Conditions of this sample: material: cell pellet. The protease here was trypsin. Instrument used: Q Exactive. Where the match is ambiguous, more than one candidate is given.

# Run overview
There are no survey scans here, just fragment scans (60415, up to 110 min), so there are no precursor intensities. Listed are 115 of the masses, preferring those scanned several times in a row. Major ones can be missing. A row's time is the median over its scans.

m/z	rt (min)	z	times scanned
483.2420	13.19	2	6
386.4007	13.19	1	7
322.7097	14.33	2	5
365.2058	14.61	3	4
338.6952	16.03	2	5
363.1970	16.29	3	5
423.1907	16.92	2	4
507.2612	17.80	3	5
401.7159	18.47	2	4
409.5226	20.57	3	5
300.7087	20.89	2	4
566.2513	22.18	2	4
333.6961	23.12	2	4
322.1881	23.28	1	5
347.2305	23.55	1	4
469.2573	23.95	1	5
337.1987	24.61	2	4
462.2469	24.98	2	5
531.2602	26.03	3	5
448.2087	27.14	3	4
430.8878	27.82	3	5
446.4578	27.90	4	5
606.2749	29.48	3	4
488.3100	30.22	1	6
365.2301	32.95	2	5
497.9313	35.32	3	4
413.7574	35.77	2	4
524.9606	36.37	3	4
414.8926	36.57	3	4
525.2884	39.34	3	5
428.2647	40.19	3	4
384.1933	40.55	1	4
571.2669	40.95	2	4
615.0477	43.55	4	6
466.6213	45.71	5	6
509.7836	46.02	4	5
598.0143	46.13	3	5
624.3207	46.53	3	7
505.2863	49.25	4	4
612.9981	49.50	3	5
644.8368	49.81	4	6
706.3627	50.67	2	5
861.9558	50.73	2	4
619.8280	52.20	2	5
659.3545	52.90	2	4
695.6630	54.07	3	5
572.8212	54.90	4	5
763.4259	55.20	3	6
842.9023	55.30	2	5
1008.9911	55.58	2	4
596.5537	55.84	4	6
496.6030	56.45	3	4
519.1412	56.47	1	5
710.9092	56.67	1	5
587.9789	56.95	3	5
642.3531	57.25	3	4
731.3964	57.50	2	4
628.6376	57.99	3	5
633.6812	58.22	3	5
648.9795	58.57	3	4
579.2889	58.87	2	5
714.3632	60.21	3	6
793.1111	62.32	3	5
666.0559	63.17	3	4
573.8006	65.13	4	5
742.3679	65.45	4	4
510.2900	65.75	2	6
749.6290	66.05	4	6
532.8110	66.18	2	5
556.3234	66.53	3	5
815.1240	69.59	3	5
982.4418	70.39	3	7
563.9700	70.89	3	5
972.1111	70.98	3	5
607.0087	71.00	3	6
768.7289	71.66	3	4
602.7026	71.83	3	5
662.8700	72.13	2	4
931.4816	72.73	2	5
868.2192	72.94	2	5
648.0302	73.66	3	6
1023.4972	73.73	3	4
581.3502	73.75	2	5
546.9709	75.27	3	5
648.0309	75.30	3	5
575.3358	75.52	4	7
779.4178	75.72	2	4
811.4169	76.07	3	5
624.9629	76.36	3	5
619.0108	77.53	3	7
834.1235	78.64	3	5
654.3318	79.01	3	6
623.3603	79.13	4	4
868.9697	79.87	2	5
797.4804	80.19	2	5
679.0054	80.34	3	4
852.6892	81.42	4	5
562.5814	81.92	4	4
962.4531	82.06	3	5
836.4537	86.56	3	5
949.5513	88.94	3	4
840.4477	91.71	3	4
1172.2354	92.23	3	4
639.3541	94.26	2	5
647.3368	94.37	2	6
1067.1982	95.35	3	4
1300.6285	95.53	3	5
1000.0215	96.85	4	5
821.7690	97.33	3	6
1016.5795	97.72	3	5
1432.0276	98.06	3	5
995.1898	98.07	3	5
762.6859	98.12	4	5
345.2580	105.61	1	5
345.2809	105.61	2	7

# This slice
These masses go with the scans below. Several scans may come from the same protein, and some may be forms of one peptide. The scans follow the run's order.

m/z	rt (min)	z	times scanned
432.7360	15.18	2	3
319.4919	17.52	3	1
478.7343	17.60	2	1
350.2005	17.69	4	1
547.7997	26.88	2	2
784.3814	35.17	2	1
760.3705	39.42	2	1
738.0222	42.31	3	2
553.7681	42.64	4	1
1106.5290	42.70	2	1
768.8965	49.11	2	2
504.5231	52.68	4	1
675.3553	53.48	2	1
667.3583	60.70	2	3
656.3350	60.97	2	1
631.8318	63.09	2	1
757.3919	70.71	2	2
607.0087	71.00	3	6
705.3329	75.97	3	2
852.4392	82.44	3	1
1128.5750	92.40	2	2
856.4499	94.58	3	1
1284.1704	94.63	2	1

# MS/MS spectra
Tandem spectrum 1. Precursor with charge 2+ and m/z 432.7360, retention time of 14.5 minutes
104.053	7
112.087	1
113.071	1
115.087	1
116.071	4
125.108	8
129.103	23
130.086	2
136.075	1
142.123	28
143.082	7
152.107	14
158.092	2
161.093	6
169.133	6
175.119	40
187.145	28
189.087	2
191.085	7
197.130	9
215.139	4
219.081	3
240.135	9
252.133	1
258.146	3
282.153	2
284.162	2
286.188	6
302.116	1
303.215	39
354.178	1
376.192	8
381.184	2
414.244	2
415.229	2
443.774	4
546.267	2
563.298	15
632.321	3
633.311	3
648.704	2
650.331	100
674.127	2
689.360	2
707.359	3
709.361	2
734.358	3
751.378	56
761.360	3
Assignment: LTSMEKR 99%
From: Uncharacterized protein (FUT82_06465, A0A0B7GV07, Treponema phagedenis)
Marked peaks:
104.053	7	imm. M
112.087	1	imm. R-NH3
113.071	1	unknown
115.087	1	unknown
116.071	4	unknown
125.108	8	unknown
129.103	23	unknown
130.086	2	unknown
136.075	1	unknown
142.123	28	unknown
143.082	7	unknown
152.107	14	unknown
158.092	2	y(1)-NH3
161.093	6	int. TS-CO
169.133	6	unknown
175.119	40	y(1)
187.145	28	a(2)
189.087	2	int. TS
191.085	7	int. SM-CO
197.130	9	b(2)-H2O
215.139	4	b(2)
219.081	3	int. SM
240.135	9	int. EK-H2O
252.133	1	unknown
258.146	3	int. EK
282.153	2	y(4)(2+)
284.162	2	b(3)-H2O
286.188	6	y(2)-NH3
302.116	1	unknown
303.215	39	y(2)
354.178	1	unknown
376.192	8	y(6)(2+)
381.184	2	unknown
414.244	2	y(3)-H2O
415.229	2	y(3)-NH3
443.774	4	unknown
546.267	2	y(4)-NH3
563.298	15	y(4)
632.321	3	y(5)-H2O
633.311	3	unknown
648.704	2	unknown
650.331	100	y(5)
674.127	2	unknown
689.360	2	unknown
707.359	3	unknown
709.361	2	unknown
734.358	3	y(6)-NH3
751.378	56	y(6)
761.360	3	unknown

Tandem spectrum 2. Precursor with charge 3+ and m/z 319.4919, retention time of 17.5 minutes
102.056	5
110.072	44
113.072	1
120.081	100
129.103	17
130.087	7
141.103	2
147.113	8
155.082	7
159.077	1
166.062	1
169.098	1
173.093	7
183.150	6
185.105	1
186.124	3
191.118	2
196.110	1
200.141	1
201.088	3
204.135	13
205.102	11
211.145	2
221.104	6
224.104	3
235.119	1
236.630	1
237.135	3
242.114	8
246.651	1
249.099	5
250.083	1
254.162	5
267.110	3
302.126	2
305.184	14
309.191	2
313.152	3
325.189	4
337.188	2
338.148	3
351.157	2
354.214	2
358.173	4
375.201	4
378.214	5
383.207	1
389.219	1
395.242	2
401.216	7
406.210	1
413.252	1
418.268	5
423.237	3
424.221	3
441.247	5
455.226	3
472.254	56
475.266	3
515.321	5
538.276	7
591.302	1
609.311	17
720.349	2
Assignment: FAEHPREA 90%
From: Large ribosomal subunit protein uL16 (rplP, A0A0B7GX64, Treponema phagedenis)
Marked peaks:
102.056	5	imm. E
110.072	44	imm. H
113.072	1	unknown
120.081	100	imm. F
129.103	17	unknown
130.087	7	unknown
141.103	2	unknown
147.113	8	unknown
155.082	7	unknown
159.077	1	unknown
166.062	1	unknown
169.098	1	unknown
173.093	7	unknown
183.150	6	unknown
185.105	1	unknown
186.124	3	unknown
191.118	2	a(2)
196.110	1	unknown
200.141	1	unknown
201.088	3	y(2)-H2O
204.135	13	unknown
205.102	11	unknown
211.145	2	unknown
221.104	6	unknown
224.104	3	unknown
235.119	1	int. HP
236.630	1	y(4)(2+)
237.135	3	unknown
242.114	8	unknown
246.651	1	unknown
249.099	5	int. EH-H2O
250.083	1	unknown
254.162	5	int. PR
267.110	3	int. EH
302.126	2	unknown
305.184	14	unknown
309.191	2	unknown
313.152	3	unknown
325.189	4	unknown
337.188	2	unknown
338.148	3	int. AEH
351.157	2	unknown
354.214	2	unknown
358.173	4	y(3)-NH3
375.201	4	y(3)
378.214	5	unknown
383.207	1	int. PRE
389.219	1	unknown
395.242	2	unknown
401.216	7	unknown
406.210	1	unknown
413.252	1	unknown
418.268	5	unknown
423.237	3	unknown
424.221	3	unknown
441.247	5	unknown
455.226	3	y(4)-NH3
472.254	56	y(4)
475.266	3	unknown
515.321	5	unknown
538.276	7	unknown
591.302	1	y(5)-H2O
609.311	17	y(5)
720.349	2	b(6)-H2O
Apparently also in the isolation window: KAPGSPITGK (3+, m/z 319.19): y(1) 147.113, b(2) 200.141, y(2) 204.135, y(3) 305.184, b(4) 354.214, y(4) 418.268, b(5) 441.247, y(5) 515.321

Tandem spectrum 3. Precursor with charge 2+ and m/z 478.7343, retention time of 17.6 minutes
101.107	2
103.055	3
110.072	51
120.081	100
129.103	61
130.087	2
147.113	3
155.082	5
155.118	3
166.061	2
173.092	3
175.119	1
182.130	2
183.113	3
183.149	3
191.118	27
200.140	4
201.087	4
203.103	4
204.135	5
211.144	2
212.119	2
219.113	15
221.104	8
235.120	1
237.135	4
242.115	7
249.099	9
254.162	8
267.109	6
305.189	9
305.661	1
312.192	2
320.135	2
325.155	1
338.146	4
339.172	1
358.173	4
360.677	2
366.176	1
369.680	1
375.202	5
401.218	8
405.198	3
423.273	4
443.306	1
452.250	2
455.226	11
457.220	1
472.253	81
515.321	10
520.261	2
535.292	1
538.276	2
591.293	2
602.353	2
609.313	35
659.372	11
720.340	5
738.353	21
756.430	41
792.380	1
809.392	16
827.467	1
The same neutral mass as scan 2, in a different charge state and at about the same time. Shared peaks include scan 2's y(3), y(4) and y(5).
Assignment: FAEHPREA 99%
From: Large ribosomal subunit protein uL16 (rplP, A0A0B7GX64, Treponema phagedenis)
Marked peaks:
101.107	2	unknown
103.055	3	unknown
110.072	51	imm. H
120.081	100	imm. F
129.103	61	unknown
130.087	2	unknown
147.113	3	unknown
155.082	5	unknown
155.118	3	unknown
166.061	2	unknown
173.092	3	unknown
175.119	1	unknown
182.130	2	unknown
183.113	3	unknown
183.149	3	unknown
191.118	27	a(2)
200.140	4	unknown
201.087	4	y(2)-H2O
203.103	4	unknown
204.135	5	unknown
211.144	2	unknown
212.119	2	unknown
219.113	15	b(2)
221.104	8	unknown
235.120	1	int. HP
237.135	4	unknown
242.115	7	unknown
249.099	9	int. EH-H2O
254.162	8	int. PR
267.109	6	int. EH
305.189	9	unknown
305.661	1	unknown
312.192	2	unknown
320.135	2	int. AEH-H2O
325.155	1	unknown
338.146	4	int. AEH
339.172	1	unknown
358.173	4	y(3)-NH3
360.677	2	b(6)-H2O(2+)
366.176	1	unknown
369.680	1	unknown
375.202	5	y(3)
401.218	8	unknown
405.198	3	y(7)(2+)
423.273	4	unknown
443.306	1	unknown
452.250	2	unknown
455.226	11	y(4)-NH3
457.220	1	unknown
472.253	81	y(4)
515.321	10	unknown
520.261	2	int. EHPR
535.292	1	unknown
538.276	2	unknown
591.293	2	y(5)-H2O
602.353	2	unknown
609.313	35	y(5)
659.372	11	unknown
720.340	5	y(6)-H2O
738.353	21	y(6)
756.430	41	unknown
792.380	1	unknown
809.392	16	y(7)
827.467	1	unknown
Apparently also in the isolation window: KAPGSPITGK (2+, m/z 478.28): y(1) 147.113, b(2) 200.140, y(2) 204.135, y(5) 515.321, y(6) 602.353, y(7) 659.372, y(8) 756.430, y(9) 827.467

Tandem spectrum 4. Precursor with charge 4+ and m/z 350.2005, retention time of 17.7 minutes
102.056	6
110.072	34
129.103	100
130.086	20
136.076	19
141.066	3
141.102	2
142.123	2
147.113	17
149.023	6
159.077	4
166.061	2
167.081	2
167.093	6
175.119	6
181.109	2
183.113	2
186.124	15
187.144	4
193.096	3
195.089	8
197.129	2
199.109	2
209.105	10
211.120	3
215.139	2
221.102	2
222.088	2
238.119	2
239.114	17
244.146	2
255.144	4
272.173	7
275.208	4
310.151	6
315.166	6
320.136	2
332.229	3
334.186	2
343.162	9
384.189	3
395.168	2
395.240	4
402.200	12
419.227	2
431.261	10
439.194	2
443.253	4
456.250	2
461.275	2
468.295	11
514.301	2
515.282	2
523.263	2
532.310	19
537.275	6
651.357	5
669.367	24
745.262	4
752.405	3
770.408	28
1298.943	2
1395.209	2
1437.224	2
Assignment: SKGEIITHAEGKK 99%
From: 5'-nucleotidase SurE (surE, A0A0B7GWE1, Treponema phagedenis)
Marked peaks:
102.056	6	imm. E
110.072	34	imm. H
129.103	100	y(1)-H2O
130.086	20	y(1)-NH3
136.076	19	unknown
141.066	3	unknown
141.102	2	unknown
142.123	2	unknown
147.113	17	y(1)
149.023	6	unknown
159.077	4	unknown
166.061	2	unknown
167.081	2	unknown
167.093	6	unknown
175.119	6	unknown
181.109	2	unknown
183.113	2	unknown
186.124	15	unknown
187.144	4	unknown
193.096	3	unknown
195.089	8	unknown
197.129	2	unknown
199.109	2	b(2)-NH3
209.105	10	unknown
211.120	3	unknown
215.139	2	unknown
221.102	2	unknown
222.088	2	unknown
238.119	2	unknown
239.114	17	unknown
244.146	2	unknown
255.144	4	b(3)-H2O
272.173	7	unknown
275.208	4	y(2)
310.151	6	int. THA
315.166	6	int. KGE
320.136	2	unknown
332.229	3	y(3)
334.186	2	unknown
343.162	9	unknown
384.189	3	b(4)-H2O
395.168	2	int. HAEG
395.240	4	unknown
402.200	12	b(4)
419.227	2	unknown
431.261	10	unknown
439.194	2	int. THAE
443.253	4	unknown
456.250	2	unknown
461.275	2	y(4)
468.295	11	unknown
514.301	2	y(5)-H2O
515.282	2	b(5)
523.263	2	unknown
532.310	19	y(5)
537.275	6	unknown
651.357	5	y(6)-H2O
669.367	24	y(6)
745.262	4	unknown
752.405	3	y(7)-H2O
770.408	28	unknown
1298.943	2	unknown
1395.209	2	unknown
1437.224	2	unknown

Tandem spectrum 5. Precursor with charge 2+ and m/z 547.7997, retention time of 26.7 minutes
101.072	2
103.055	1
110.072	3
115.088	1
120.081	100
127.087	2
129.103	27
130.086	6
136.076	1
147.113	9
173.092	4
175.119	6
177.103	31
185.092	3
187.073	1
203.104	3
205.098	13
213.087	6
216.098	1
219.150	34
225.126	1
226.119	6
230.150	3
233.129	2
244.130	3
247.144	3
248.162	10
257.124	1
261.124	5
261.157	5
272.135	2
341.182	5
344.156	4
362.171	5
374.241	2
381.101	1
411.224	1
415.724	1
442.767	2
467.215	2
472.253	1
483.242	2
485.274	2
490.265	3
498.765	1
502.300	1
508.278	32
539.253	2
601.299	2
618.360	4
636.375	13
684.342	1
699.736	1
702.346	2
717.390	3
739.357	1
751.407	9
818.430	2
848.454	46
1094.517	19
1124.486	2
Assignment: VFPDKPYTK 99%
From: Large ribosomal subunit protein uL16 (rplP, A0A0B7GX64, Treponema phagedenis)
Marked peaks:
101.072	2	unknown
103.055	1	unknown
110.072	3	unknown
115.088	1	unknown
120.081	100	imm. F
127.087	2	unknown
129.103	27	y(1)-H2O
130.086	6	y(1)-NH3
136.076	1	imm. Y
147.113	9	y(1)
173.092	4	unknown
175.119	6	unknown
177.103	31	unknown
185.092	3	int. PD-CO
187.073	1	unknown
203.104	3	unknown
205.098	13	unknown
213.087	6	int. PD
216.098	1	unknown
219.150	34	a(2)
225.126	1	unknown
226.119	6	unknown
230.150	3	y(2)-H2O
233.129	2	int. PY-CO
244.130	3	int. DK
247.144	3	b(2)
248.162	10	y(2)
257.124	1	unknown
261.124	5	int. PY
261.157	5	unknown
272.135	2	unknown
341.182	5	int. PDK
344.156	4	unknown
362.171	5	int. PYT
374.241	2	unknown
381.101	1	unknown
411.224	1	y(3)
415.724	1	y(7)-H2O(2+)
442.767	2	unknown
467.215	2	unknown
472.253	1	unknown
483.242	2	unknown
485.274	2	unknown
490.265	3	y(4)-H2O
498.765	1	unknown
502.300	1	unknown
508.278	32	y(4)
539.253	2	unknown
601.299	2	int. PDKPY
618.360	4	y(5)-H2O
636.375	13	y(5)
684.342	1	unknown
699.736	1	unknown
702.346	2	int. PDKPYT
717.390	3	unknown
739.357	1	unknown
751.407	9	y(6)
818.430	2	unknown
848.454	46	y(7)
1094.517	19	unknown
1124.486	2	unknown

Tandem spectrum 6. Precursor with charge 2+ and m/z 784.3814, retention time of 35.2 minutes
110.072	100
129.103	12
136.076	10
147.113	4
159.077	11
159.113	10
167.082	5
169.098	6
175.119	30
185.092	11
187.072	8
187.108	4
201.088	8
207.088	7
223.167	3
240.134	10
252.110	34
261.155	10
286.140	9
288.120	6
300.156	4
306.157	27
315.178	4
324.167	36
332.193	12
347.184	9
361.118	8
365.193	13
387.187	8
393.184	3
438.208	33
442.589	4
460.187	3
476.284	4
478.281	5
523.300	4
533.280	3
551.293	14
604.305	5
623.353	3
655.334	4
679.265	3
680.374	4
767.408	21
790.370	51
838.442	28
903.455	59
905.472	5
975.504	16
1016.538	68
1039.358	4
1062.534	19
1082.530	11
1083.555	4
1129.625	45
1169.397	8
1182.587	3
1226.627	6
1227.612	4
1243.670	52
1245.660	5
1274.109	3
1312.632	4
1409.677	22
Assignment: SAPSYSHASFASISR 99%
From: 5'-nucleotidase SurE (surE, A0A0B7GWE1, Treponema phagedenis)
Marked peaks:
110.072	100	imm. H
129.103	12	unknown
136.076	10	imm. Y
147.113	4	unknown
159.077	11	b(2)
159.113	10	unknown
167.082	5	unknown
169.098	6	unknown
175.119	30	y(1)
185.092	11	unknown
187.072	8	unknown
187.108	4	unknown
201.088	8	unknown
207.088	7	unknown
223.167	3	unknown
240.134	10	unknown
252.110	34	unknown
261.155	10	unknown
286.140	9	unknown
288.120	6	unknown
300.156	4	unknown
306.157	27	unknown
315.178	4	unknown
324.167	36	unknown
332.193	12	unknown
347.184	9	unknown
361.118	8	unknown
365.193	13	unknown
387.187	8	unknown
393.184	3	unknown
438.208	33	unknown
442.589	4	unknown
460.187	3	unknown
476.284	4	unknown
478.281	5	unknown
523.300	4	unknown
533.280	3	unknown
551.293	14	unknown
604.305	5	y(11)-H2O(2+)
623.353	3	unknown
655.334	4	unknown
679.265	3	unknown
680.374	4	y(6)
767.408	21	y(7)
790.370	51	unknown
838.442	28	y(8)
903.455	59	unknown
905.472	5	unknown
975.504	16	y(9)
1016.538	68	unknown
1039.358	4	unknown
1062.534	19	y(10)
1082.530	11	unknown
1083.555	4	unknown
1129.625	45	unknown
1169.397	8	unknown
1182.587	3	unknown
1226.627	6	unknown
1227.612	4	unknown
1243.670	52	unknown
1245.660	5	unknown
1274.109	3	unknown
1312.632	4	y(12)
1409.677	22	y(13)
Apparently also in the isolation window: SVHNLIIGEQTAER (2+, m/z 783.92): b(2) 187.108, b(3) 324.167, b(4) 438.208, b(5) 551.293, y(7) 790.370, y(8) 903.455, y(9) 1016.538, y(10) 1129.625, y(11) 1243.670

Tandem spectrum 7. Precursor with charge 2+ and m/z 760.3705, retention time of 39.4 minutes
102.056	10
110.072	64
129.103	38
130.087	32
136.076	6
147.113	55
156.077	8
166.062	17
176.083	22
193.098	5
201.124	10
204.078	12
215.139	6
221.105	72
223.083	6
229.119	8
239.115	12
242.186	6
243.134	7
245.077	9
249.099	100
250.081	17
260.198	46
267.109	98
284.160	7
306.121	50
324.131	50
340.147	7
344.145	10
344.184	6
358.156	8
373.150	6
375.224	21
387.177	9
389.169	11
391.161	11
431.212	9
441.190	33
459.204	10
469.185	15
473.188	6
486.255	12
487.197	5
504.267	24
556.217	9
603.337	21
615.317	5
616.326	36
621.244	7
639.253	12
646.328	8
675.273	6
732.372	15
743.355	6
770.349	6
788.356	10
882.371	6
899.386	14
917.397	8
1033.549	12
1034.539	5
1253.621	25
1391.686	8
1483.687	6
Assignment: EHGYSTIEVEDLK 99%
From: Uncharacterized protein (FUT82_06465, A0A0B7GV07, Treponema phagedenis)
Marked peaks:
102.056	10	a(1)
110.072	64	imm. H
129.103	38	y(1)-H2O
130.087	32	y(1)-NH3
136.076	6	imm. Y
147.113	55	y(1)
156.077	8	unknown
166.062	17	unknown
176.083	22	unknown
193.098	5	unknown
201.124	10	int. EV-CO
204.078	12	unknown
215.139	6	int. TI
221.105	72	unknown
223.083	6	unknown
229.119	8	int. EV
239.115	12	a(2)
242.186	6	y(2)-H2O
243.134	7	int. IE
245.077	9	int. ED
249.099	100	b(2)-H2O
250.081	17	unknown
260.198	46	y(2)
267.109	98	b(2)
284.160	7	unknown
306.121	50	b(3)-H2O
324.131	50	b(3)
340.147	7	unknown
344.145	10	int. VED
344.184	6	int. TIE
358.156	8	unknown
373.150	6	unknown
375.224	21	y(3)
387.177	9	unknown
389.169	11	unknown
391.161	11	unknown
431.212	9	int. STIE
441.190	33	unknown
459.204	10	b(8)(2+)
469.185	15	b(4)-H2O
473.188	6	int. EVED
486.255	12	y(4)-H2O
487.197	5	b(4)
504.267	24	y(4)
556.217	9	b(5)-H2O
603.337	21	y(5)
615.317	5	unknown
616.326	36	unknown
621.244	7	unknown
639.253	12	unknown
646.328	8	unknown
675.273	6	b(6)
732.372	15	y(6)
743.355	6	unknown
770.349	6	b(7)-H2O
788.356	10	b(7)
882.371	6	unknown
899.386	14	b(8)-H2O
917.397	8	b(8)
1033.549	12	y(9)
1034.539	5	unknown
1253.621	25	y(11)
1391.686	8	unknown
1483.687	6	unknown

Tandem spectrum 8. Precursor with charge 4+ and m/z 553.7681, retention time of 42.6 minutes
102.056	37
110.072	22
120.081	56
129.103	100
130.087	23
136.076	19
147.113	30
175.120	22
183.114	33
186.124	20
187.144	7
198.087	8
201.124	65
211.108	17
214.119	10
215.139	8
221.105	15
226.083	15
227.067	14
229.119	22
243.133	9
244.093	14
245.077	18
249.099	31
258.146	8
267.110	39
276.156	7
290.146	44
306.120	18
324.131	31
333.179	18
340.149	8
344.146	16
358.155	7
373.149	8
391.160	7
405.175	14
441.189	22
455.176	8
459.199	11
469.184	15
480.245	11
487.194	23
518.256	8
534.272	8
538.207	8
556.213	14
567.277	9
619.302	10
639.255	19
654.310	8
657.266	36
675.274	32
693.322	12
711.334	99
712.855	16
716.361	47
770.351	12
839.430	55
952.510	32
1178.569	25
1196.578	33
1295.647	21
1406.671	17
Compared with scan 7, the neutral mass is about 692.32 Da heavier. Recurring here: that scan's b(2), b(3), b(4), b(6), b(8)(2+) and y(1). Moved by the same mass: scan 7's y(2) to 952.510 (y(9) here), y(4) to 1196.578 (y(11) here), y(5) to 1295.647 (y(12) here).
Assignment: EHGYSTIEVEDLKGSSFGEK 99%
From: Uncharacterized protein (FUT82_06465, A0A0B7GV07, Treponema phagedenis)
Marked peaks:
102.056	37	a(1)
110.072	22	imm. H
120.081	56	imm. F
129.103	100	y(1)-H2O
130.087	23	y(1)-NH3
136.076	19	imm. Y
147.113	30	y(1)
175.120	22	unknown
183.114	33	unknown
186.124	20	int. KG
187.144	7	int. TI-CO
198.087	8	unknown
201.124	65	int. EV-CO
211.108	17	int. EV-H2O
214.119	10	unknown
215.139	8	int. TI
221.105	15	unknown
226.083	15	unknown
227.067	14	int. ED-H2O
229.119	22	int. EV
243.133	9	int. IE
244.093	14	unknown
245.077	18	int. ED
249.099	31	b(2)-H2O
258.146	8	y(2)-H2O
267.110	39	b(2)
276.156	7	y(2)
290.146	44	unknown
306.120	18	b(3)-H2O
324.131	31	b(3)
333.179	18	y(3)
340.149	8	unknown
344.146	16	int. VED
358.155	7	unknown
373.149	8	unknown
391.160	7	unknown
405.175	14	unknown
441.189	22	unknown
455.176	8	unknown
459.199	11	b(8)(2+)
469.184	15	b(4)-H2O
480.245	11	y(4)
487.194	23	b(4)
518.256	8	unknown
534.272	8	y(10)(2+)
538.207	8	unknown
556.213	14	b(5)-H2O
567.277	9	y(5)
619.302	10	unknown
639.255	19	unknown
654.310	8	y(6)
657.266	36	b(6)-H2O
675.274	32	b(6)
693.322	12	y(7)-H2O
711.334	99	y(7)
712.855	16	y(13)(2+)
716.361	47	unknown
770.351	12	b(7)-H2O
839.430	55	y(8)
952.510	32	y(9)
1178.569	25	y(11)-H2O
1196.578	33	y(11)
1295.647	21	y(12)
1406.671	17	y(13)-H2O

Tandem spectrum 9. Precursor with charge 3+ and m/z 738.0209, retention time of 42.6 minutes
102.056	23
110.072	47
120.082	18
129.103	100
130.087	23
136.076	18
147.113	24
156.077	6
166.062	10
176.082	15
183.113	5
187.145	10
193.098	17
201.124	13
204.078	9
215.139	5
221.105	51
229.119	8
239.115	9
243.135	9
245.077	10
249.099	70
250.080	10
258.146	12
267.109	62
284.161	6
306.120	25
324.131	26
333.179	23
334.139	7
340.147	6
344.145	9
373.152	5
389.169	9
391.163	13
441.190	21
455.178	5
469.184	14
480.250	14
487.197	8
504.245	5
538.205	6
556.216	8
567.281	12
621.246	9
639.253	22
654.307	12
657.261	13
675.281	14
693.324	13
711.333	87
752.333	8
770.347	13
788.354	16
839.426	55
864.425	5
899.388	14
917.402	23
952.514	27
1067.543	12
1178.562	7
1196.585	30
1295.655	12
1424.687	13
Same neutral mass as scan 8, in a different charge state and at about the same time. Recurring here: that scan's y(4), y(5), y(6), y(7), y(8), y(9), y(11) and y(12).
Assignment: EHGYSTIEVEDLKGSSFGEK 99%
From: Uncharacterized protein (FUT82_06465, A0A0B7GV07, Treponema phagedenis)
Marked peaks:
102.056	23	a(1)
110.072	47	imm. H
120.082	18	imm. F
129.103	100	y(1)-H2O
130.087	23	y(1)-NH3
136.076	18	imm. Y
147.113	24	y(1)
156.077	6	unknown
166.062	10	unknown
176.082	15	unknown
183.113	5	unknown
187.145	10	int. TI-CO
193.098	17	unknown
201.124	13	int. EV-CO
204.078	9	unknown
215.139	5	int. TI
221.105	51	unknown
229.119	8	int. EV
239.115	9	a(2)
243.135	9	int. IE
245.077	10	int. ED
249.099	70	b(2)-H2O
250.080	10	unknown
258.146	12	y(2)-H2O
267.109	62	b(2)
284.161	6	unknown
306.120	25	b(3)-H2O
324.131	26	b(3)
333.179	23	y(3)
334.139	7	int. FGE
340.147	6	unknown
344.145	9	int. VED
373.152	5	unknown
389.169	9	unknown
391.163	13	unknown
441.190	21	unknown
455.178	5	unknown
469.184	14	b(4)-H2O
480.250	14	y(4)
487.197	8	b(4)
504.245	5	unknown
538.205	6	unknown
556.216	8	b(5)-H2O
567.281	12	y(5)
621.246	9	unknown
639.253	22	unknown
654.307	12	y(6)
657.261	13	b(6)-H2O
675.281	14	b(6)
693.324	13	y(7)-H2O
711.333	87	y(7)
752.333	8	unknown
770.347	13	b(7)-H2O
788.354	16	b(7)
839.426	55	y(8)
864.425	5	unknown
899.388	14	b(8)-H2O
917.402	23	b(8)
952.514	27	y(9)
1067.543	12	y(10)
1178.562	7	y(11)-H2O
1196.585	30	y(11)
1295.655	12	y(12)
1424.687	13	y(13)

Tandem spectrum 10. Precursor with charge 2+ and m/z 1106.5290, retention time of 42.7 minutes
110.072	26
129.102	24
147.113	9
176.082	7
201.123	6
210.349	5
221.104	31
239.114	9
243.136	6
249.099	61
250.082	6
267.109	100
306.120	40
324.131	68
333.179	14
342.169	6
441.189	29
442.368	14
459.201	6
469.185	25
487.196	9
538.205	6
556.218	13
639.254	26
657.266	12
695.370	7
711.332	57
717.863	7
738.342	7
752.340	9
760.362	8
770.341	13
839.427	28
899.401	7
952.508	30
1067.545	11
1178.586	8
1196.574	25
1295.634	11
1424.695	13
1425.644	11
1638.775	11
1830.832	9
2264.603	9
Same neutral mass as scan 8, in a different charge state and at about the same time. The peaks in common include that scan's b(3), b(4), y(1), y(3), y(7), y(8), y(9) and y(11).
Assignment: EHGYSTIEVEDLKGSSFGEK 99%
From: Uncharacterized protein (FUT82_06465, A0A0B7GV07, Treponema phagedenis)
Marked peaks:
110.072	26	imm. H
129.102	24	y(1)-H2O
147.113	9	y(1)
176.082	7	unknown
201.123	6	unknown
210.349	5	unknown
221.104	31	unknown
239.114	9	a(2)
243.136	6	int. IE
249.099	61	b(2)-H2O
250.082	6	unknown
267.109	100	b(2)
306.120	40	b(3)-H2O
324.131	68	b(3)
333.179	14	y(3)
342.169	6	unknown
441.189	29	unknown
442.368	14	unknown
459.201	6	a(4)
469.185	25	b(4)-H2O
487.196	9	b(4)
538.205	6	unknown
556.218	13	b(5)-H2O
639.254	26	unknown
657.266	12	b(6)-H2O
695.370	7	unknown
711.332	57	y(7)
717.863	7	unknown
738.342	7	unknown
752.340	9	unknown
760.362	8	unknown
770.341	13	b(7)-H2O
839.427	28	y(8)
899.401	7	b(8)-H2O
952.508	30	y(9)
1067.545	11	y(10)
1178.586	8	y(11)-H2O
1196.574	25	y(11)
1295.634	11	unknown
1424.695	13	y(13)
1425.644	11	unknown
1638.775	11	unknown
1830.832	9	unknown
2264.603	9	unknown

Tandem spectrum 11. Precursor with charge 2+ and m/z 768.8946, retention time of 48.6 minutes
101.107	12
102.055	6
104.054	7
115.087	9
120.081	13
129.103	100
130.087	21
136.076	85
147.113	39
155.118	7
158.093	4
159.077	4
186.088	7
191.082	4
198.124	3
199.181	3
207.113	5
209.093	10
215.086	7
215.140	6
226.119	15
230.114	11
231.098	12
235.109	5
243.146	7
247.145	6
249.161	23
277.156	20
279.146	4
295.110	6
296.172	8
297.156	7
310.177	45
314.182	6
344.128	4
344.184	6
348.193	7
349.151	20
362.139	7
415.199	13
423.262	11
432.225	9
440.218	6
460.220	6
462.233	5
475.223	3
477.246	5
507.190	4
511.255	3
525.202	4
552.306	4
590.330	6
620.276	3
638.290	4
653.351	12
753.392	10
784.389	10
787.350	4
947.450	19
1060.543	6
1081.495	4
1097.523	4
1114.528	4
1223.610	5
Assignment: KNAYLYMTEIYK 99%
From: Uncharacterized protein (FUT82_06465, A0A0B7GV07, Treponema phagedenis)
Marked peaks:
101.107	12	a(1)
102.055	6	imm. E
104.054	7	imm. M
115.087	9	unknown
120.081	13	unknown
129.103	100	y(1)-H2O
130.087	21	y(1)-NH3
136.076	85	imm. Y
147.113	39	y(1)
155.118	7	unknown
158.093	4	int. NA-CO
159.077	4	unknown
186.088	7	int. NA
191.082	4	unknown
198.124	3	unknown
199.181	3	unknown
207.113	5	int. AY-CO
209.093	10	unknown
215.086	7	unknown
215.140	6	unknown
226.119	15	b(2)-NH3
230.114	11	unknown
231.098	12	int. TE
235.109	5	int. AY
243.146	7	b(2)
247.145	6	unknown
249.161	23	int. YL-CO
277.156	20	int. YL
279.146	4	unknown
295.110	6	int. YM
296.172	8	b(3)-H2O
297.156	7	b(3)-NH3
310.177	45	y(2)
314.182	6	b(3)
344.128	4	int. MTE-H2O
344.184	6	int. TEI
348.193	7	int. AYL
349.151	20	int. NAY
362.139	7	int. MTE
415.199	13	unknown
423.262	11	y(3)
432.225	9	unknown
440.218	6	int. YLY
460.220	6	b(4)-NH3
462.233	5	int. NAYL
475.223	3	int. MTEI
477.246	5	b(4)
507.190	4	unknown
511.255	3	int. AYLY
525.202	4	int. YMTE
552.306	4	y(4)
590.330	6	b(5)
620.276	3	unknown
638.290	4	unknown
653.351	12	y(5)
753.392	10	b(6)
784.389	10	y(6)
787.350	4	unknown
947.450	19	y(7)
1060.543	6	y(8)
1081.495	4	unknown
1097.523	4	unknown
1114.528	4	b(9)
1223.610	5	y(9)

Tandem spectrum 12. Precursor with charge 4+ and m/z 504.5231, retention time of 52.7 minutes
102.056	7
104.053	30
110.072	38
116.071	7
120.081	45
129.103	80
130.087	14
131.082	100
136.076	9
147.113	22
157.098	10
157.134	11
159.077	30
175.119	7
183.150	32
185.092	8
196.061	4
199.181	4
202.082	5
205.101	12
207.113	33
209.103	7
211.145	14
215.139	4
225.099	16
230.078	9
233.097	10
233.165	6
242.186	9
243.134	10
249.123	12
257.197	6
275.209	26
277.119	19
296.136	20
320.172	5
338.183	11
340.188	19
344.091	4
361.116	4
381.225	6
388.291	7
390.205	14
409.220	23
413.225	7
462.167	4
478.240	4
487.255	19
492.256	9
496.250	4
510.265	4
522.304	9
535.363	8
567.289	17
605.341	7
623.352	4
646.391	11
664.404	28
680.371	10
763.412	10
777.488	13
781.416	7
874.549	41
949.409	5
Assignment: SAISHAITMNDPIEFIKK 99%
From: 5'-nucleotidase SurE (surE, A0A0B7GWE1, Treponema phagedenis)
Marked peaks:
102.056	7	imm. E
104.053	30	imm. M
110.072	38	imm. H
116.071	7	unknown
120.081	45	imm. F
129.103	80	y(1)-H2O
130.087	14	y(1)-NH3
131.082	100	a(2)
136.076	9	unknown
147.113	22	y(1)
157.098	10	unknown
157.134	11	unknown
159.077	30	b(2)
175.119	7	unknown
183.150	32	int. PI-CO
185.092	8	unknown
196.061	4	unknown
199.181	4	unknown
202.082	5	int. ND-CO
205.101	12	int. TM-CO
207.113	33	unknown
209.103	7	int. HA
211.145	14	int. PI
215.139	4	int. IT
225.099	16	int. SH
230.078	9	int. ND
233.097	10	int. TM
233.165	6	unknown
242.186	9	int. IK
243.134	10	int. IE
249.123	12	int. EF-CO
257.197	6	y(2)-H2O
275.209	26	y(2)
277.119	19	int. EF
296.136	20	int. SHA
320.172	5	int. ISH-H2O
338.183	11	int. ISH
340.188	19	int. PIE
344.091	4	unknown
361.116	4	int. MND
381.225	6	unknown
388.291	7	y(3)
390.205	14	int. IEF
409.220	23	int. AISH
413.225	7	unknown
462.167	4	int. TMND
478.240	4	b(5)-H2O
487.255	19	int. PIEF
492.256	9	unknown
496.250	4	b(5)
510.265	4	unknown
522.304	9	unknown
535.363	8	y(4)
567.289	17	b(6)
605.341	7	unknown
623.352	4	unknown
646.391	11	y(5)-H2O
664.404	28	y(5)
680.371	10	b(7)
763.412	10	b(8)-H2O
777.488	13	y(6)
781.416	7	b(8)
874.549	41	y(7)
949.409	5	unknown

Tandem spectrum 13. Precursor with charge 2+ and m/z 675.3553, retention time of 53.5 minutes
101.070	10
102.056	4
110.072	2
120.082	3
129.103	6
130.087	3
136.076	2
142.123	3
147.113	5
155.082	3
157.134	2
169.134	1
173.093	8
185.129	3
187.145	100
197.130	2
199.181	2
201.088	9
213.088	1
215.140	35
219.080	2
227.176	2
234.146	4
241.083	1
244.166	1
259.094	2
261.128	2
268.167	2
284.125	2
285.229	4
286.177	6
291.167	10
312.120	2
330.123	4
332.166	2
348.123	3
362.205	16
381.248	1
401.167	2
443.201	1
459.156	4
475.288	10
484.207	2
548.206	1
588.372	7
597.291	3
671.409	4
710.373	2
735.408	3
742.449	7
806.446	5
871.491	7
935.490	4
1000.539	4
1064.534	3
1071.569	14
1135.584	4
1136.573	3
Assignment: TLAEEAM[Oxidation]LLAGSK 99%
From: Large ribosomal subunit protein uL16 (rplP, A0A0B7GX64, Treponema phagedenis)
Marked peaks:
101.070	10	unknown
102.056	4	imm. E
110.072	2	unknown
120.082	3	unknown
129.103	6	y(1)-H2O
130.087	3	y(1)-NH3
136.076	2	unknown
142.123	3	unknown
147.113	5	y(1)
155.082	3	unknown
157.134	2	int. LA-CO
169.134	1	unknown
173.093	8	int. AE-CO
185.129	3	int. LA
187.145	100	a(2)
197.130	2	b(2)-H2O
199.181	2	int. LL-CO
201.088	9	int. AE
213.088	1	unknown
215.140	35	b(2)
219.080	2	int. AM[Oxidation]
227.176	2	int. LL
234.146	4	y(2)
241.083	1	int. EE-H2O
244.166	1	unknown
259.094	2	int. EE
261.128	2	int. M[Oxidation]L
268.167	2	b(3)-H2O
284.125	2	unknown
285.229	4	unknown
286.177	6	b(3)
291.167	10	y(3)
312.120	2	unknown
330.123	4	unknown
332.166	2	int. AM[Oxidation]L
348.123	3	int. EAM[Oxidation]
362.205	16	y(4)
381.248	1	unknown
401.167	2	int. AEEA
443.201	1	unknown
459.156	4	unknown
475.288	10	y(5)
484.207	2	unknown
548.206	1	unknown
588.372	7	y(6)
597.291	3	b(6)-H2O
671.409	4	y(7)-CH4SO
710.373	2	unknown
735.408	3	y(7)
742.449	7	y(8)-CH4SO
806.446	5	y(8)
871.491	7	y(9)-CH4SO
935.490	4	y(9)
1000.539	4	y(10)-CH4SO
1064.534	3	y(10)
1071.569	14	y(11)-CH4SO
1135.584	4	unknown
1136.573	3	unknown

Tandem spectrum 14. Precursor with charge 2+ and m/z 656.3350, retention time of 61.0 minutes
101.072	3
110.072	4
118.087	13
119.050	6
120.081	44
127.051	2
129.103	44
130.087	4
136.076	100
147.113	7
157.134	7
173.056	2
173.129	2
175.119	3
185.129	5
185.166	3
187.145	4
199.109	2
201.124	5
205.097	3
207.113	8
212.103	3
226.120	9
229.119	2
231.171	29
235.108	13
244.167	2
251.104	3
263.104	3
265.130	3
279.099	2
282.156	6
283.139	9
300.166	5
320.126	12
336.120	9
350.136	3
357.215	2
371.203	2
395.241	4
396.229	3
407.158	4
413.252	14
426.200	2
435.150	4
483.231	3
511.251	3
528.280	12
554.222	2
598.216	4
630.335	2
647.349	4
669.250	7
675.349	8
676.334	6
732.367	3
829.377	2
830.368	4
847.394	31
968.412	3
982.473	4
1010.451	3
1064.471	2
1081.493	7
Assignment: GNKIDFGDYALV 99%
From: Large ribosomal subunit protein uL16 (rplP, A0A0B7GX64, Treponema phagedenis)
Marked peaks:
101.072	3	unknown
110.072	4	unknown
118.087	13	y(1)
119.050	6	unknown
120.081	44	imm. F
127.051	2	unknown
129.103	44	unknown
130.087	4	unknown
136.076	100	imm. Y
147.113	7	unknown
157.134	7	int. AL-CO
173.056	2	int. GD
173.129	2	unknown
175.119	3	unknown
185.129	5	int. AL
185.166	3	unknown
187.145	4	unknown
199.109	2	unknown
201.124	5	int. ID-CO
205.097	3	int. FG
207.113	8	int. YA-CO
212.103	3	unknown
226.120	9	unknown
229.119	2	int. ID
231.171	29	y(2)
235.108	13	int. YA
244.167	2	unknown
251.104	3	int. DY-CO
263.104	3	int. DF
265.130	3	unknown
279.099	2	int. DY
282.156	6	b(3)-H2O
283.139	9	b(3)-NH3
300.166	5	b(3)
320.126	12	int. DFG
336.120	9	int. GDY
350.136	3	int. DYA
357.215	2	int. KID
371.203	2	unknown
395.241	4	b(4)-H2O
396.229	3	b(4)-NH3
407.158	4	int. GDYA
413.252	14	b(4)
426.200	2	unknown
435.150	4	int. DFGD
483.231	3	unknown
511.251	3	b(5)-NH3
528.280	12	b(5)
554.222	2	unknown
598.216	4	unknown
630.335	2	unknown
647.349	4	a(6)
669.250	7	unknown
675.349	8	b(6)
676.334	6	unknown
732.367	3	b(7)
829.377	2	b(8)-H2O
830.368	4	b(8)-NH3
847.394	31	b(8)
968.412	3	unknown
982.473	4	unknown
1010.451	3	b(9)
1064.471	2	b(10)-NH3
1081.493	7	b(10)

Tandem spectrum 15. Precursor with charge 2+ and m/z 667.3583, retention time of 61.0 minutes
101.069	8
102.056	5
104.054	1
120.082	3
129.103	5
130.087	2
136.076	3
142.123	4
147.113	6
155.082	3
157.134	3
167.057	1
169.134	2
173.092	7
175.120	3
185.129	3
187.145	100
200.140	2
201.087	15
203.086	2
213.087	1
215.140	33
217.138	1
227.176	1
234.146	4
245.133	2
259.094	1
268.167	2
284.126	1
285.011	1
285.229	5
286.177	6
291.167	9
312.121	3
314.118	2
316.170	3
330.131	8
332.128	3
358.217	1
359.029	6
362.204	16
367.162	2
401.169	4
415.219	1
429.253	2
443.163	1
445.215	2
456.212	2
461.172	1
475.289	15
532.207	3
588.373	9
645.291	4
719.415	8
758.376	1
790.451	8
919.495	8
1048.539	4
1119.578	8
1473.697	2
Relative to scan 13, the neutral mass is about 15.99 Da lighter. Shared peaks include that scan's b(2), b(3), y(1), y(2), y(3), y(4), y(5) and y(6). Moved by the same mass: that scan's y(7) to 719.415, y(8) to 790.451, y(9) to 919.495, y(10) to 1048.539.
Assignment: TLAEEAMLLAGSK 99%
From: Large ribosomal subunit protein uL16 (rplP, A0A0B7GX64, Treponema phagedenis)
Marked peaks:
101.069	8	unknown
102.056	5	imm. E
104.054	1	imm. M
120.082	3	unknown
129.103	5	y(1)-H2O
130.087	2	y(1)-NH3
136.076	3	unknown
142.123	4	unknown
147.113	6	y(1)
155.082	3	unknown
157.134	3	int. LA-CO
167.057	1	unknown
169.134	2	unknown
173.092	7	int. AE-CO
175.120	3	unknown
185.129	3	int. LA
187.145	100	a(2)
200.140	2	unknown
201.087	15	int. AE
203.086	2	int. AM
213.087	1	unknown
215.140	33	b(2)
217.138	1	int. ML-CO
227.176	1	int. LL
234.146	4	y(2)
245.133	2	int. ML
259.094	1	int. EE
268.167	2	b(3)-H2O
284.126	1	unknown
285.011	1	unknown
285.229	5	unknown
286.177	6	b(3)
291.167	9	y(3)
312.121	3	int. AEE-H2O
314.118	2	int. EAM-H2O
316.170	3	int. AML
330.131	8	int. AEE
332.128	3	int. EAM
358.217	1	int. MLL
359.029	6	unknown
362.204	16	y(4)
367.162	2	unknown
401.169	4	int. AEEA
415.219	1	b(4)
429.253	2	int. AMLL
443.163	1	unknown
445.215	2	int. EAML
456.212	2	unknown
461.172	1	int. EEAM
475.289	15	y(5)
532.207	3	unknown
588.373	9	y(6)
645.291	4	unknown
719.415	8	y(7)
758.376	1	unknown
790.451	8	y(8)
919.495	8	y(9)
1048.539	4	y(10)
1119.578	8	y(11)
1473.697	2	unknown

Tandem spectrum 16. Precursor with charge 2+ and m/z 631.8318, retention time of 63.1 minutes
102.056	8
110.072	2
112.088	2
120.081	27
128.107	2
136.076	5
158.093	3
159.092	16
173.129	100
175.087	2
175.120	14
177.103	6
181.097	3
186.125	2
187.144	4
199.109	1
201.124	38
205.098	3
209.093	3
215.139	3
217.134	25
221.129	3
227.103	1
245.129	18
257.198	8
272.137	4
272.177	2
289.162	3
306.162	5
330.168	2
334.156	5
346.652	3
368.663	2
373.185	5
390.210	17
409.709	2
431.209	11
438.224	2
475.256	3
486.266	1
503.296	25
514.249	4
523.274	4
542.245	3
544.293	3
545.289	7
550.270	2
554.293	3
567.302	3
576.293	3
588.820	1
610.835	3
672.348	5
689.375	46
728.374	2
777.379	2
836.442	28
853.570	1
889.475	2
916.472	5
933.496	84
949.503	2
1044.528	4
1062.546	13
Assignment: SLEPFWLTNR 99%
From: Large ribosomal subunit protein uL16 (rplP, A0A0B7GX64, Treponema phagedenis)
Marked peaks:
102.056	8	imm. E
110.072	2	unknown
112.088	2	imm. R-NH3
120.081	27	imm. F
128.107	2	unknown
136.076	5	unknown
158.093	3	y(1)-NH3
159.092	16	imm. W
173.129	100	a(2)
175.087	2	unknown
175.120	14	y(1)
177.103	6	unknown
181.097	3	unknown
186.125	2	unknown
187.144	4	int. LT-CO
199.109	1	int. EP-CO
201.124	38	b(2)
205.098	3	unknown
209.093	3	int. EP-H2O
215.139	3	int. LT
217.134	25	int. PF-CO
221.129	3	unknown
227.103	1	int. EP
245.129	18	int. PF
257.198	8	unknown
272.137	4	y(2)-NH3
272.177	2	unknown
289.162	3	y(2)
306.162	5	int. FW-CO
330.168	2	b(3)
334.156	5	int. FW
346.652	3	unknown
368.663	2	unknown
373.185	5	y(3)-NH3
390.210	17	y(3)
409.709	2	unknown
431.209	11	int. PFW
438.224	2	unknown
475.256	3	unknown
486.266	1	y(4)-NH3
503.296	25	y(4)
514.249	4	unknown
523.274	4	unknown
542.245	3	unknown
544.293	3	int. PFWL
545.289	7	unknown
550.270	2	unknown
554.293	3	unknown
567.302	3	unknown
576.293	3	unknown
588.820	1	unknown
610.835	3	unknown
672.348	5	y(5)-NH3
689.375	46	y(5)
728.374	2	unknown
777.379	2	unknown
836.442	28	y(6)
853.570	1	unknown
889.475	2	unknown
916.472	5	y(7)-NH3
933.496	84	y(7)
949.503	2	unknown
1044.528	4	y(8)-H2O
1062.546	13	y(8)

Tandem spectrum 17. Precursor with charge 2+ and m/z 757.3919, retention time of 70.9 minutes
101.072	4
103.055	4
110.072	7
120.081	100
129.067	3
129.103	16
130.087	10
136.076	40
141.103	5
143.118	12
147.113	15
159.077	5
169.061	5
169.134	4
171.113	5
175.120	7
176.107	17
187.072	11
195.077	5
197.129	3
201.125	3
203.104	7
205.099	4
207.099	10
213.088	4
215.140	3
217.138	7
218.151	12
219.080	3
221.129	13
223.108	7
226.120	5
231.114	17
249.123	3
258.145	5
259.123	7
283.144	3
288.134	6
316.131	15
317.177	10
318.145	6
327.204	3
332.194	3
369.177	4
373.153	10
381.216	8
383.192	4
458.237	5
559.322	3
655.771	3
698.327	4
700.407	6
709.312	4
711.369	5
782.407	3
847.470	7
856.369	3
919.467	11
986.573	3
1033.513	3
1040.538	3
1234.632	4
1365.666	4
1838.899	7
Assignment: MSYFDVLVNINAK 90%
From: 5'-nucleotidase SurE (surE, A0A0B7GWE1, Treponema phagedenis)
Marked peaks:
101.072	4	unknown
103.055	4	unknown
110.072	7	unknown
120.081	100	imm. F
129.067	3	unknown
129.103	16	y(1)-H2O
130.087	10	y(1)-NH3
136.076	40	imm. Y
141.103	5	unknown
143.118	12	unknown
147.113	15	y(1)
159.077	5	unknown
169.061	5	unknown
169.134	4	unknown
171.113	5	unknown
175.120	7	unknown
176.107	17	unknown
187.072	11	unknown
195.077	5	unknown
197.129	3	unknown
201.125	3	y(2)-NH3
203.104	7	unknown
205.099	4	unknown
207.099	10	unknown
213.088	4	unknown
215.140	3	unknown
217.138	7	unknown
218.151	12	y(2)
219.080	3	b(2)
221.129	13	unknown
223.108	7	unknown
226.120	5	unknown
231.114	17	unknown
249.123	3	unknown
258.145	5	unknown
259.123	7	unknown
283.144	3	unknown
288.134	6	unknown
316.131	15	unknown
317.177	10	unknown
318.145	6	unknown
327.204	3	int. LVN
332.194	3	y(3)
369.177	4	unknown
373.153	10	unknown
381.216	8	unknown
383.192	4	unknown
458.237	5	unknown
559.322	3	y(5)
655.771	3	unknown
698.327	4	unknown
700.407	6	unknown
709.312	4	unknown
711.369	5	unknown
782.407	3	unknown
847.470	7	unknown
856.369	3	unknown
919.467	11	unknown
986.573	3	unknown
1033.513	3	unknown
1040.538	3	unknown
1234.632	4	unknown
1365.666	4	unknown
1838.899	7	unknown

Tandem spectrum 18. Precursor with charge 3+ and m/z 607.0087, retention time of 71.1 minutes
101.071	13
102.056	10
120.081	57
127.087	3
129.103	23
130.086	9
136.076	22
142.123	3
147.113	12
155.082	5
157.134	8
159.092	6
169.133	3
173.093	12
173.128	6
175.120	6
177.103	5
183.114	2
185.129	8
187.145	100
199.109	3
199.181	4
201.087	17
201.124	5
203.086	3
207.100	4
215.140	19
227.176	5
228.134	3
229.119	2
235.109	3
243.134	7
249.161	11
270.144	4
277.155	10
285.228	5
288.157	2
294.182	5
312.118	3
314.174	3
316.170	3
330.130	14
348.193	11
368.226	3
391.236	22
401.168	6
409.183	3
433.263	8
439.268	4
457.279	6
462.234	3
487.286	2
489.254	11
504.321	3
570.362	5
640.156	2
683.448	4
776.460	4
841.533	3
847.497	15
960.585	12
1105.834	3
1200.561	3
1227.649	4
Relative to scan 15, the neutral mass is about 485.30 Da heavier. The peaks in common include scan 15's b(2) and y(1). Moved by the same mass: that scan's y(3) to 776.460 (y(7) here), y(4) to 847.497 (y(8) here), y(5) to 960.585 (y(9) here).
Assignment: TLAEEAMLLAGSKLPFK 99%
From: Large ribosomal subunit protein uL16 (rplP, A0A0B7GX64, Treponema phagedenis)
Marked peaks:
101.071	13	unknown
102.056	10	imm. E
120.081	57	imm. F
127.087	3	unknown
129.103	23	y(1)-H2O
130.086	9	y(1)-NH3
136.076	22	unknown
142.123	3	unknown
147.113	12	y(1)
155.082	5	unknown
157.134	8	int. LA-CO
159.092	6	unknown
169.133	3	unknown
173.093	12	int. AE-CO
173.128	6	unknown
175.120	6	unknown
177.103	5	unknown
183.114	2	unknown
185.129	8	int. LA
187.145	100	a(2)
199.109	3	unknown
199.181	4	int. LL-CO
201.087	17	int. AE
201.124	5	unknown
203.086	3	int. AM
207.100	4	unknown
215.140	19	b(2)
227.176	5	int. LL
228.134	3	unknown
229.119	2	unknown
235.109	3	unknown
243.134	7	unknown
249.161	11	unknown
270.144	4	unknown
277.155	10	y(2)-NH3
285.228	5	unknown
288.157	2	unknown
294.182	5	y(2)
312.118	3	int. AEE-H2O
314.174	3	int. LAE
316.170	3	int. AML
330.130	14	int. AEE
348.193	11	unknown
368.226	3	unknown
391.236	22	y(3)
401.168	6	int. AEEA
409.183	3	unknown
433.263	8	unknown
439.268	4	unknown
457.279	6	unknown
462.234	3	unknown
487.286	2	y(4)-NH3
489.254	11	unknown
504.321	3	y(4)
570.362	5	unknown
640.156	2	unknown
683.448	4	unknown
776.460	4	y(7)
841.533	3	unknown
847.497	15	y(8)
960.585	12	y(9)
1105.834	3	unknown
1200.561	3	unknown
1227.649	4	unknown

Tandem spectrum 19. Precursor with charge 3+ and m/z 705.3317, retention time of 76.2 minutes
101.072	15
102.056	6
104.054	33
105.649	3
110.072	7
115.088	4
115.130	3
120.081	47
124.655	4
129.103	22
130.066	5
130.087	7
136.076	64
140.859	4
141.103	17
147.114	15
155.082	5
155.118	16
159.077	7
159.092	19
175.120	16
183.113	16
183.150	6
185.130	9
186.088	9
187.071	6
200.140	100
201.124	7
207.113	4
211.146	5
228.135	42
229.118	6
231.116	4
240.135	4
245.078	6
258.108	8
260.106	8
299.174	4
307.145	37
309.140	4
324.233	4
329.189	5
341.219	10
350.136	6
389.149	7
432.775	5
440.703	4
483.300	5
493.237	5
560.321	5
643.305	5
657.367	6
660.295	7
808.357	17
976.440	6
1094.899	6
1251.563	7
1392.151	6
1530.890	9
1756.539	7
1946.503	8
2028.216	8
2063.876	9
Assignment: unassigned

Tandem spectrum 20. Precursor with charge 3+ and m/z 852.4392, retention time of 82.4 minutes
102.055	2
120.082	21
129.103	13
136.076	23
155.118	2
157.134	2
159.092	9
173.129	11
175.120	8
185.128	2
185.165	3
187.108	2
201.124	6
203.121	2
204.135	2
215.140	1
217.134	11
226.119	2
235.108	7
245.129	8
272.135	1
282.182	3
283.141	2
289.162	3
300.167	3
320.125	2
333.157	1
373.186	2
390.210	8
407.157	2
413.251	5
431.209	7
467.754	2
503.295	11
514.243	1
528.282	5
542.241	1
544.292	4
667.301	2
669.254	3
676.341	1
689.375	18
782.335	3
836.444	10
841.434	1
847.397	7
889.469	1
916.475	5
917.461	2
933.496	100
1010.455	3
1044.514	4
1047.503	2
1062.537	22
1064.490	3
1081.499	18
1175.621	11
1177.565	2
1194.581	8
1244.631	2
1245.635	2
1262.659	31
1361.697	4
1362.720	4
Compared with scan 14, this peptide measures about 1243.64 Da heavier. Recurring here: that scan's b(3), b(4), b(5), b(8), b(9) and b(10).
Assignment: GNKIDFGDYALVSLEPFWLTNR 99%
From: Large ribosomal subunit protein uL16 (rplP, A0A0B7GX64, Treponema phagedenis)
Marked peaks:
102.055	2	imm. E
120.082	21	imm. F
129.103	13	unknown
136.076	23	imm. Y
155.118	2	unknown
157.134	2	int. AL-CO
159.092	9	imm. W
173.129	11	int. SL-CO
175.120	8	y(1)
185.128	2	int. AL
185.165	3	unknown
187.108	2	int. VS
201.124	6	int. SL
203.121	2	unknown
204.135	2	unknown
215.140	1	int. LT
217.134	11	int. PF-CO
226.119	2	unknown
235.108	7	int. YA
245.129	8	int. PF
272.135	1	y(2)-NH3
282.182	3	unknown
283.141	2	b(3)-NH3
289.162	3	y(2)
300.167	3	b(3)
320.125	2	int. DFG
333.157	1	unknown
373.186	2	y(3)-NH3
390.210	8	y(3)
407.157	2	int. GDYA
413.251	5	b(4)
431.209	7	int. PFW
467.754	2	unknown
503.295	11	y(4)
514.243	1	unknown
528.282	5	b(5)
542.241	1	unknown
544.292	4	int. PFWL
667.301	2	unknown
669.254	3	unknown
676.341	1	unknown
689.375	18	y(5)
782.335	3	unknown
836.444	10	y(6)
841.434	1	unknown
847.397	7	b(8)
889.469	1	unknown
916.475	5	y(7)-NH3
917.461	2	unknown
933.496	100	y(7)
1010.455	3	b(9)
1044.514	4	unknown
1047.503	2	unknown
1062.537	22	y(8)
1064.490	3	unknown
1081.499	18	b(10)
1175.621	11	y(9)
1177.565	2	b(11)-NH3
1194.581	8	b(11)
1244.631	2	y(10)-H2O
1245.635	2	y(10)-NH3
1262.659	31	y(10)
1361.697	4	unknown
1362.720	4	unknown

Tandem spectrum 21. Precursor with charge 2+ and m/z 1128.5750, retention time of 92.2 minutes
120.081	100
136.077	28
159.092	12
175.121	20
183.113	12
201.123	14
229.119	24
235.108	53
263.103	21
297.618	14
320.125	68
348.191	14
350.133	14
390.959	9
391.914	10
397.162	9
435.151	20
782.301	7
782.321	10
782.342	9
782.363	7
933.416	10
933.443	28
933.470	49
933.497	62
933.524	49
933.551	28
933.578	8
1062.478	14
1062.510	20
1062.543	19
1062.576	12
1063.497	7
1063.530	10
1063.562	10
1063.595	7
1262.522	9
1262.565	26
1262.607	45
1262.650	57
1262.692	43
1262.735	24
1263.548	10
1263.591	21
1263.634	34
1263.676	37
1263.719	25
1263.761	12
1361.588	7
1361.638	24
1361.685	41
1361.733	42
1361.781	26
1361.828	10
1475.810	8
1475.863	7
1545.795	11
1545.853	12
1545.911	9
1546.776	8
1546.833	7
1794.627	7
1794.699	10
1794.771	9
Against scan 20, this peptide measures about 299.16 Da lighter. Recurring here: scan 20's y(1), y(7), y(8) and y(10). Shifted by that mass: that scan's b(5) to 229.119 (b(2) here), b(10) to 782.342 (b(7) here).
Assignment: IDFGDYALVSLEPFWLTNR 90%
From: Large ribosomal subunit protein uL16 (rplP, A0A0B7GX64, Treponema phagedenis)
Marked peaks:
120.081	100	imm. F
136.077	28	imm. Y
159.092	12	imm. W
175.121	20	y(1)
183.113	12	unknown
201.123	14	a(2)
229.119	24	b(2)
235.108	53	unknown
263.103	21	unknown
297.618	14	unknown
320.125	68	int. DFG
348.191	14	a(3)
350.133	14	unknown
390.959	9	unknown
391.914	10	unknown
397.162	9	unknown
435.151	20	int. DFGD
782.301	7	unknown
782.321	10	unknown
782.342	9	b(7)
782.363	7	unknown
933.416	10	unknown
933.443	28	unknown
933.470	49	unknown
933.497	62	y(7)
933.524	49	unknown
933.551	28	unknown
933.578	8	unknown
1062.478	14	unknown
1062.510	20	unknown
1062.543	19	y(8)
1062.576	12	unknown
1063.497	7	unknown
1063.530	10	y(18)-NH3(2+)
1063.562	10	unknown
1063.595	7	unknown
1262.522	9	unknown
1262.565	26	unknown
1262.607	45	unknown
1262.650	57	y(10)
1262.692	43	unknown
1262.735	24	unknown
1263.548	10	unknown
1263.591	21	unknown
1263.634	34	unknown
1263.676	37	unknown
1263.719	25	unknown
1263.761	12	unknown
1361.588	7	unknown
1361.638	24	unknown
1361.685	41	unknown
1361.733	42	y(11)
1361.781	26	unknown
1361.828	10	unknown
1475.810	8	unknown
1475.863	7	unknown
1545.795	11	unknown
1545.853	12	y(13)
1545.911	9	unknown
1546.776	8	unknown
1546.833	7	unknown
1794.627	7	unknown
1794.699	10	unknown
1794.771	9	unknown

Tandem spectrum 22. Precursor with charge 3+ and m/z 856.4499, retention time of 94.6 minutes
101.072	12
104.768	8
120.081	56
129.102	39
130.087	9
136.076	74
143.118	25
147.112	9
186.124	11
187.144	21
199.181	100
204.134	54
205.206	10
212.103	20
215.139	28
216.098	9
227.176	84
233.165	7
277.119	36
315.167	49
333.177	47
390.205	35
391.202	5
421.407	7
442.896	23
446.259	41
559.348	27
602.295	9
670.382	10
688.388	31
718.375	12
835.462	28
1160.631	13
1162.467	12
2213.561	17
Assignment: ILLTNDDGYGSAGIQTLFELLEGK 90%
From: 5'-nucleotidase SurE (surE, A0A0B7GWE1, Treponema phagedenis)
Marked peaks:
101.072	12	imm. Q
104.768	8	unknown
120.081	56	imm. F
129.102	39	y(1)-H2O
130.087	9	y(1)-NH3
136.076	74	imm. Y
143.118	25	unknown
147.112	9	y(1)
186.124	11	y(2)-H2O
187.144	21	int. LT-CO
199.181	100	a(2)
204.134	54	y(2)
205.206	10	unknown
212.103	20	unknown
215.139	28	int. LT
216.098	9	int. TN
227.176	84	b(2)
233.165	7	unknown
277.119	36	int. FE
315.167	49	y(3)-H2O
333.177	47	y(3)
390.205	35	int. LFE
391.202	5	unknown
421.407	7	unknown
442.896	23	unknown
446.259	41	y(4)
559.348	27	y(5)
602.295	9	unknown
670.382	10	b(6)
688.388	31	y(6)
718.375	12	unknown
835.462	28	y(7)
1160.631	13	y(10)-NH3
1162.467	12	unknown
2213.561	17	unknown

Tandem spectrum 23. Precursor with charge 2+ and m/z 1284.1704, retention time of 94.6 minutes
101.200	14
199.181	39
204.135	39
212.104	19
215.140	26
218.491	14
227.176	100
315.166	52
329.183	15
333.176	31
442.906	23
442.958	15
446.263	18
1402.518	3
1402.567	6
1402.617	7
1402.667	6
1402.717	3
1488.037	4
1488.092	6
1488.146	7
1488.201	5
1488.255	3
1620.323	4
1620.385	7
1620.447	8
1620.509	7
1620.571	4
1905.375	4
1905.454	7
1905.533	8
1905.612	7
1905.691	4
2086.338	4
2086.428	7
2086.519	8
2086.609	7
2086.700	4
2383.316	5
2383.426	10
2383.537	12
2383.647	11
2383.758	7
Same neutral mass as scan 22, at another charge and at about the same time. Shared peaks include scan 22's b(2), y(2), y(3) and y(4).
Assignment: ILLTNDDGYGSAGIQTLFELLEGK 60%
From: 5'-nucleotidase SurE (surE, A0A0B7GWE1, Treponema phagedenis), if the peptide is right
Marked peaks:
101.200	14	unknown
199.181	39	a(2)
204.135	39	y(2)
212.104	19	unknown
215.140	26	int. LT
218.491	14	unknown
227.176	100	b(2)
315.166	52	y(3)-H2O
329.183	15	int. LTN
333.176	31	y(3)
442.906	23	unknown
442.958	15	unknown
446.263	18	y(4)
1402.518	3	unknown
1402.567	6	unknown
1402.617	7	unknown
1402.667	6	unknown
1402.717	3	unknown
1488.037	4	unknown
1488.092	6	unknown
1488.146	7	unknown
1488.201	5	unknown
1488.255	3	unknown
1620.323	4	unknown
1620.385	7	unknown
1620.447	8	unknown
1620.509	7	unknown
1620.571	4	unknown
1905.375	4	unknown
1905.454	7	unknown
1905.533	8	unknown
1905.612	7	unknown
1905.691	4	unknown
2086.338	4	unknown
2086.428	7	unknown
2086.519	8	unknown
2086.609	7	unknown
2086.700	4	unknown
2383.316	5	unknown
2383.426	10	unknown
2383.537	12	unknown
2383.647	11	unknown
2383.758	7	unknown

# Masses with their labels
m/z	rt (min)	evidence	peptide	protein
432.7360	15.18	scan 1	LTSMEKR	Uncharacterized protein (A0A0B7GV07)
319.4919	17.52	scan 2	FAEHPREA	rplP
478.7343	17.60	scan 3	FAEHPREA	rplP
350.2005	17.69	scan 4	SKGEIITHAEGKK	surE
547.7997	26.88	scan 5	VFPDKPYTK	rplP
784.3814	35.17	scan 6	SAPSYSHASFASISR	surE
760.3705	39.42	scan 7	EHGYSTIEVEDLK	Uncharacterized protein (A0A0B7GV07)
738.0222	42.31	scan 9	EHGYSTIEVEDLKGSSFGEK	Uncharacterized protein (A0A0B7GV07)
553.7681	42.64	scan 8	EHGYSTIEVEDLKGSSFGEK	Uncharacterized protein (A0A0B7GV07)
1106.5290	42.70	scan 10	EHGYSTIEVEDLKGSSFGEK	Uncharacterized protein (A0A0B7GV07)
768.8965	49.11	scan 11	KNAYLYMTEIYK	Uncharacterized protein (A0A0B7GV07)
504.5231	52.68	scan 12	SAISHAITMNDPIEFIKK	surE
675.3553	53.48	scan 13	TLAEEAM[Oxidation]LLAGSK	rplP
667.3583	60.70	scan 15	TLAEEAMLLAGSK	rplP
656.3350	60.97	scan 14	GNKIDFGDYALV	rplP
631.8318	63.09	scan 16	SLEPFWLTNR	rplP
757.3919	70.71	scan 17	MSYFDVLVNINAK	surE
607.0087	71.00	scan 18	TLAEEAMLLAGSKLPFK	rplP
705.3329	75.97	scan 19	unlabelled	-
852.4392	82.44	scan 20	GNKIDFGDYALVSLEPFWLTNR	rplP
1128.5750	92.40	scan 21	IDFGDYALVSLEPFWLTNR	rplP
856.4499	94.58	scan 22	ILLTNDDGYGSAGIQTLFELLEGK	surE
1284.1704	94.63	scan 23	ILLTNDDGYGSAGIQTLFELLEGK (uncertain)	surE, if the peptide is right

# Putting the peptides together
- Scans 1, 7, 8, 9, 10 and 11: 4 peptides of Uncharacterized protein (FUT82_06465, A0A0B7GV07, Treponema phagedenis). These scans cover residues 36-47 and 84-110 of its 119 residues.
- Scans 2, 3, 5, 13, 14, 15, 16, 18, 20 and 21: 8 peptides of Large ribosomal subunit protein uL16 (rplP, A0A0B7GX64, Treponema phagedenis). These scans cover residues 25-46, 69-77, 113-129 and 132-139 of its 139 residues.
- Scans 4, 6, 12, 17 and 22: 5 peptides of 5'-nucleotidase SurE (surE, A0A0B7GWE1, Treponema phagedenis). These scans cover residues 3-26, 39-56, 152-179 and 184-196 of its 246 residues. Scan 23 may belong here too.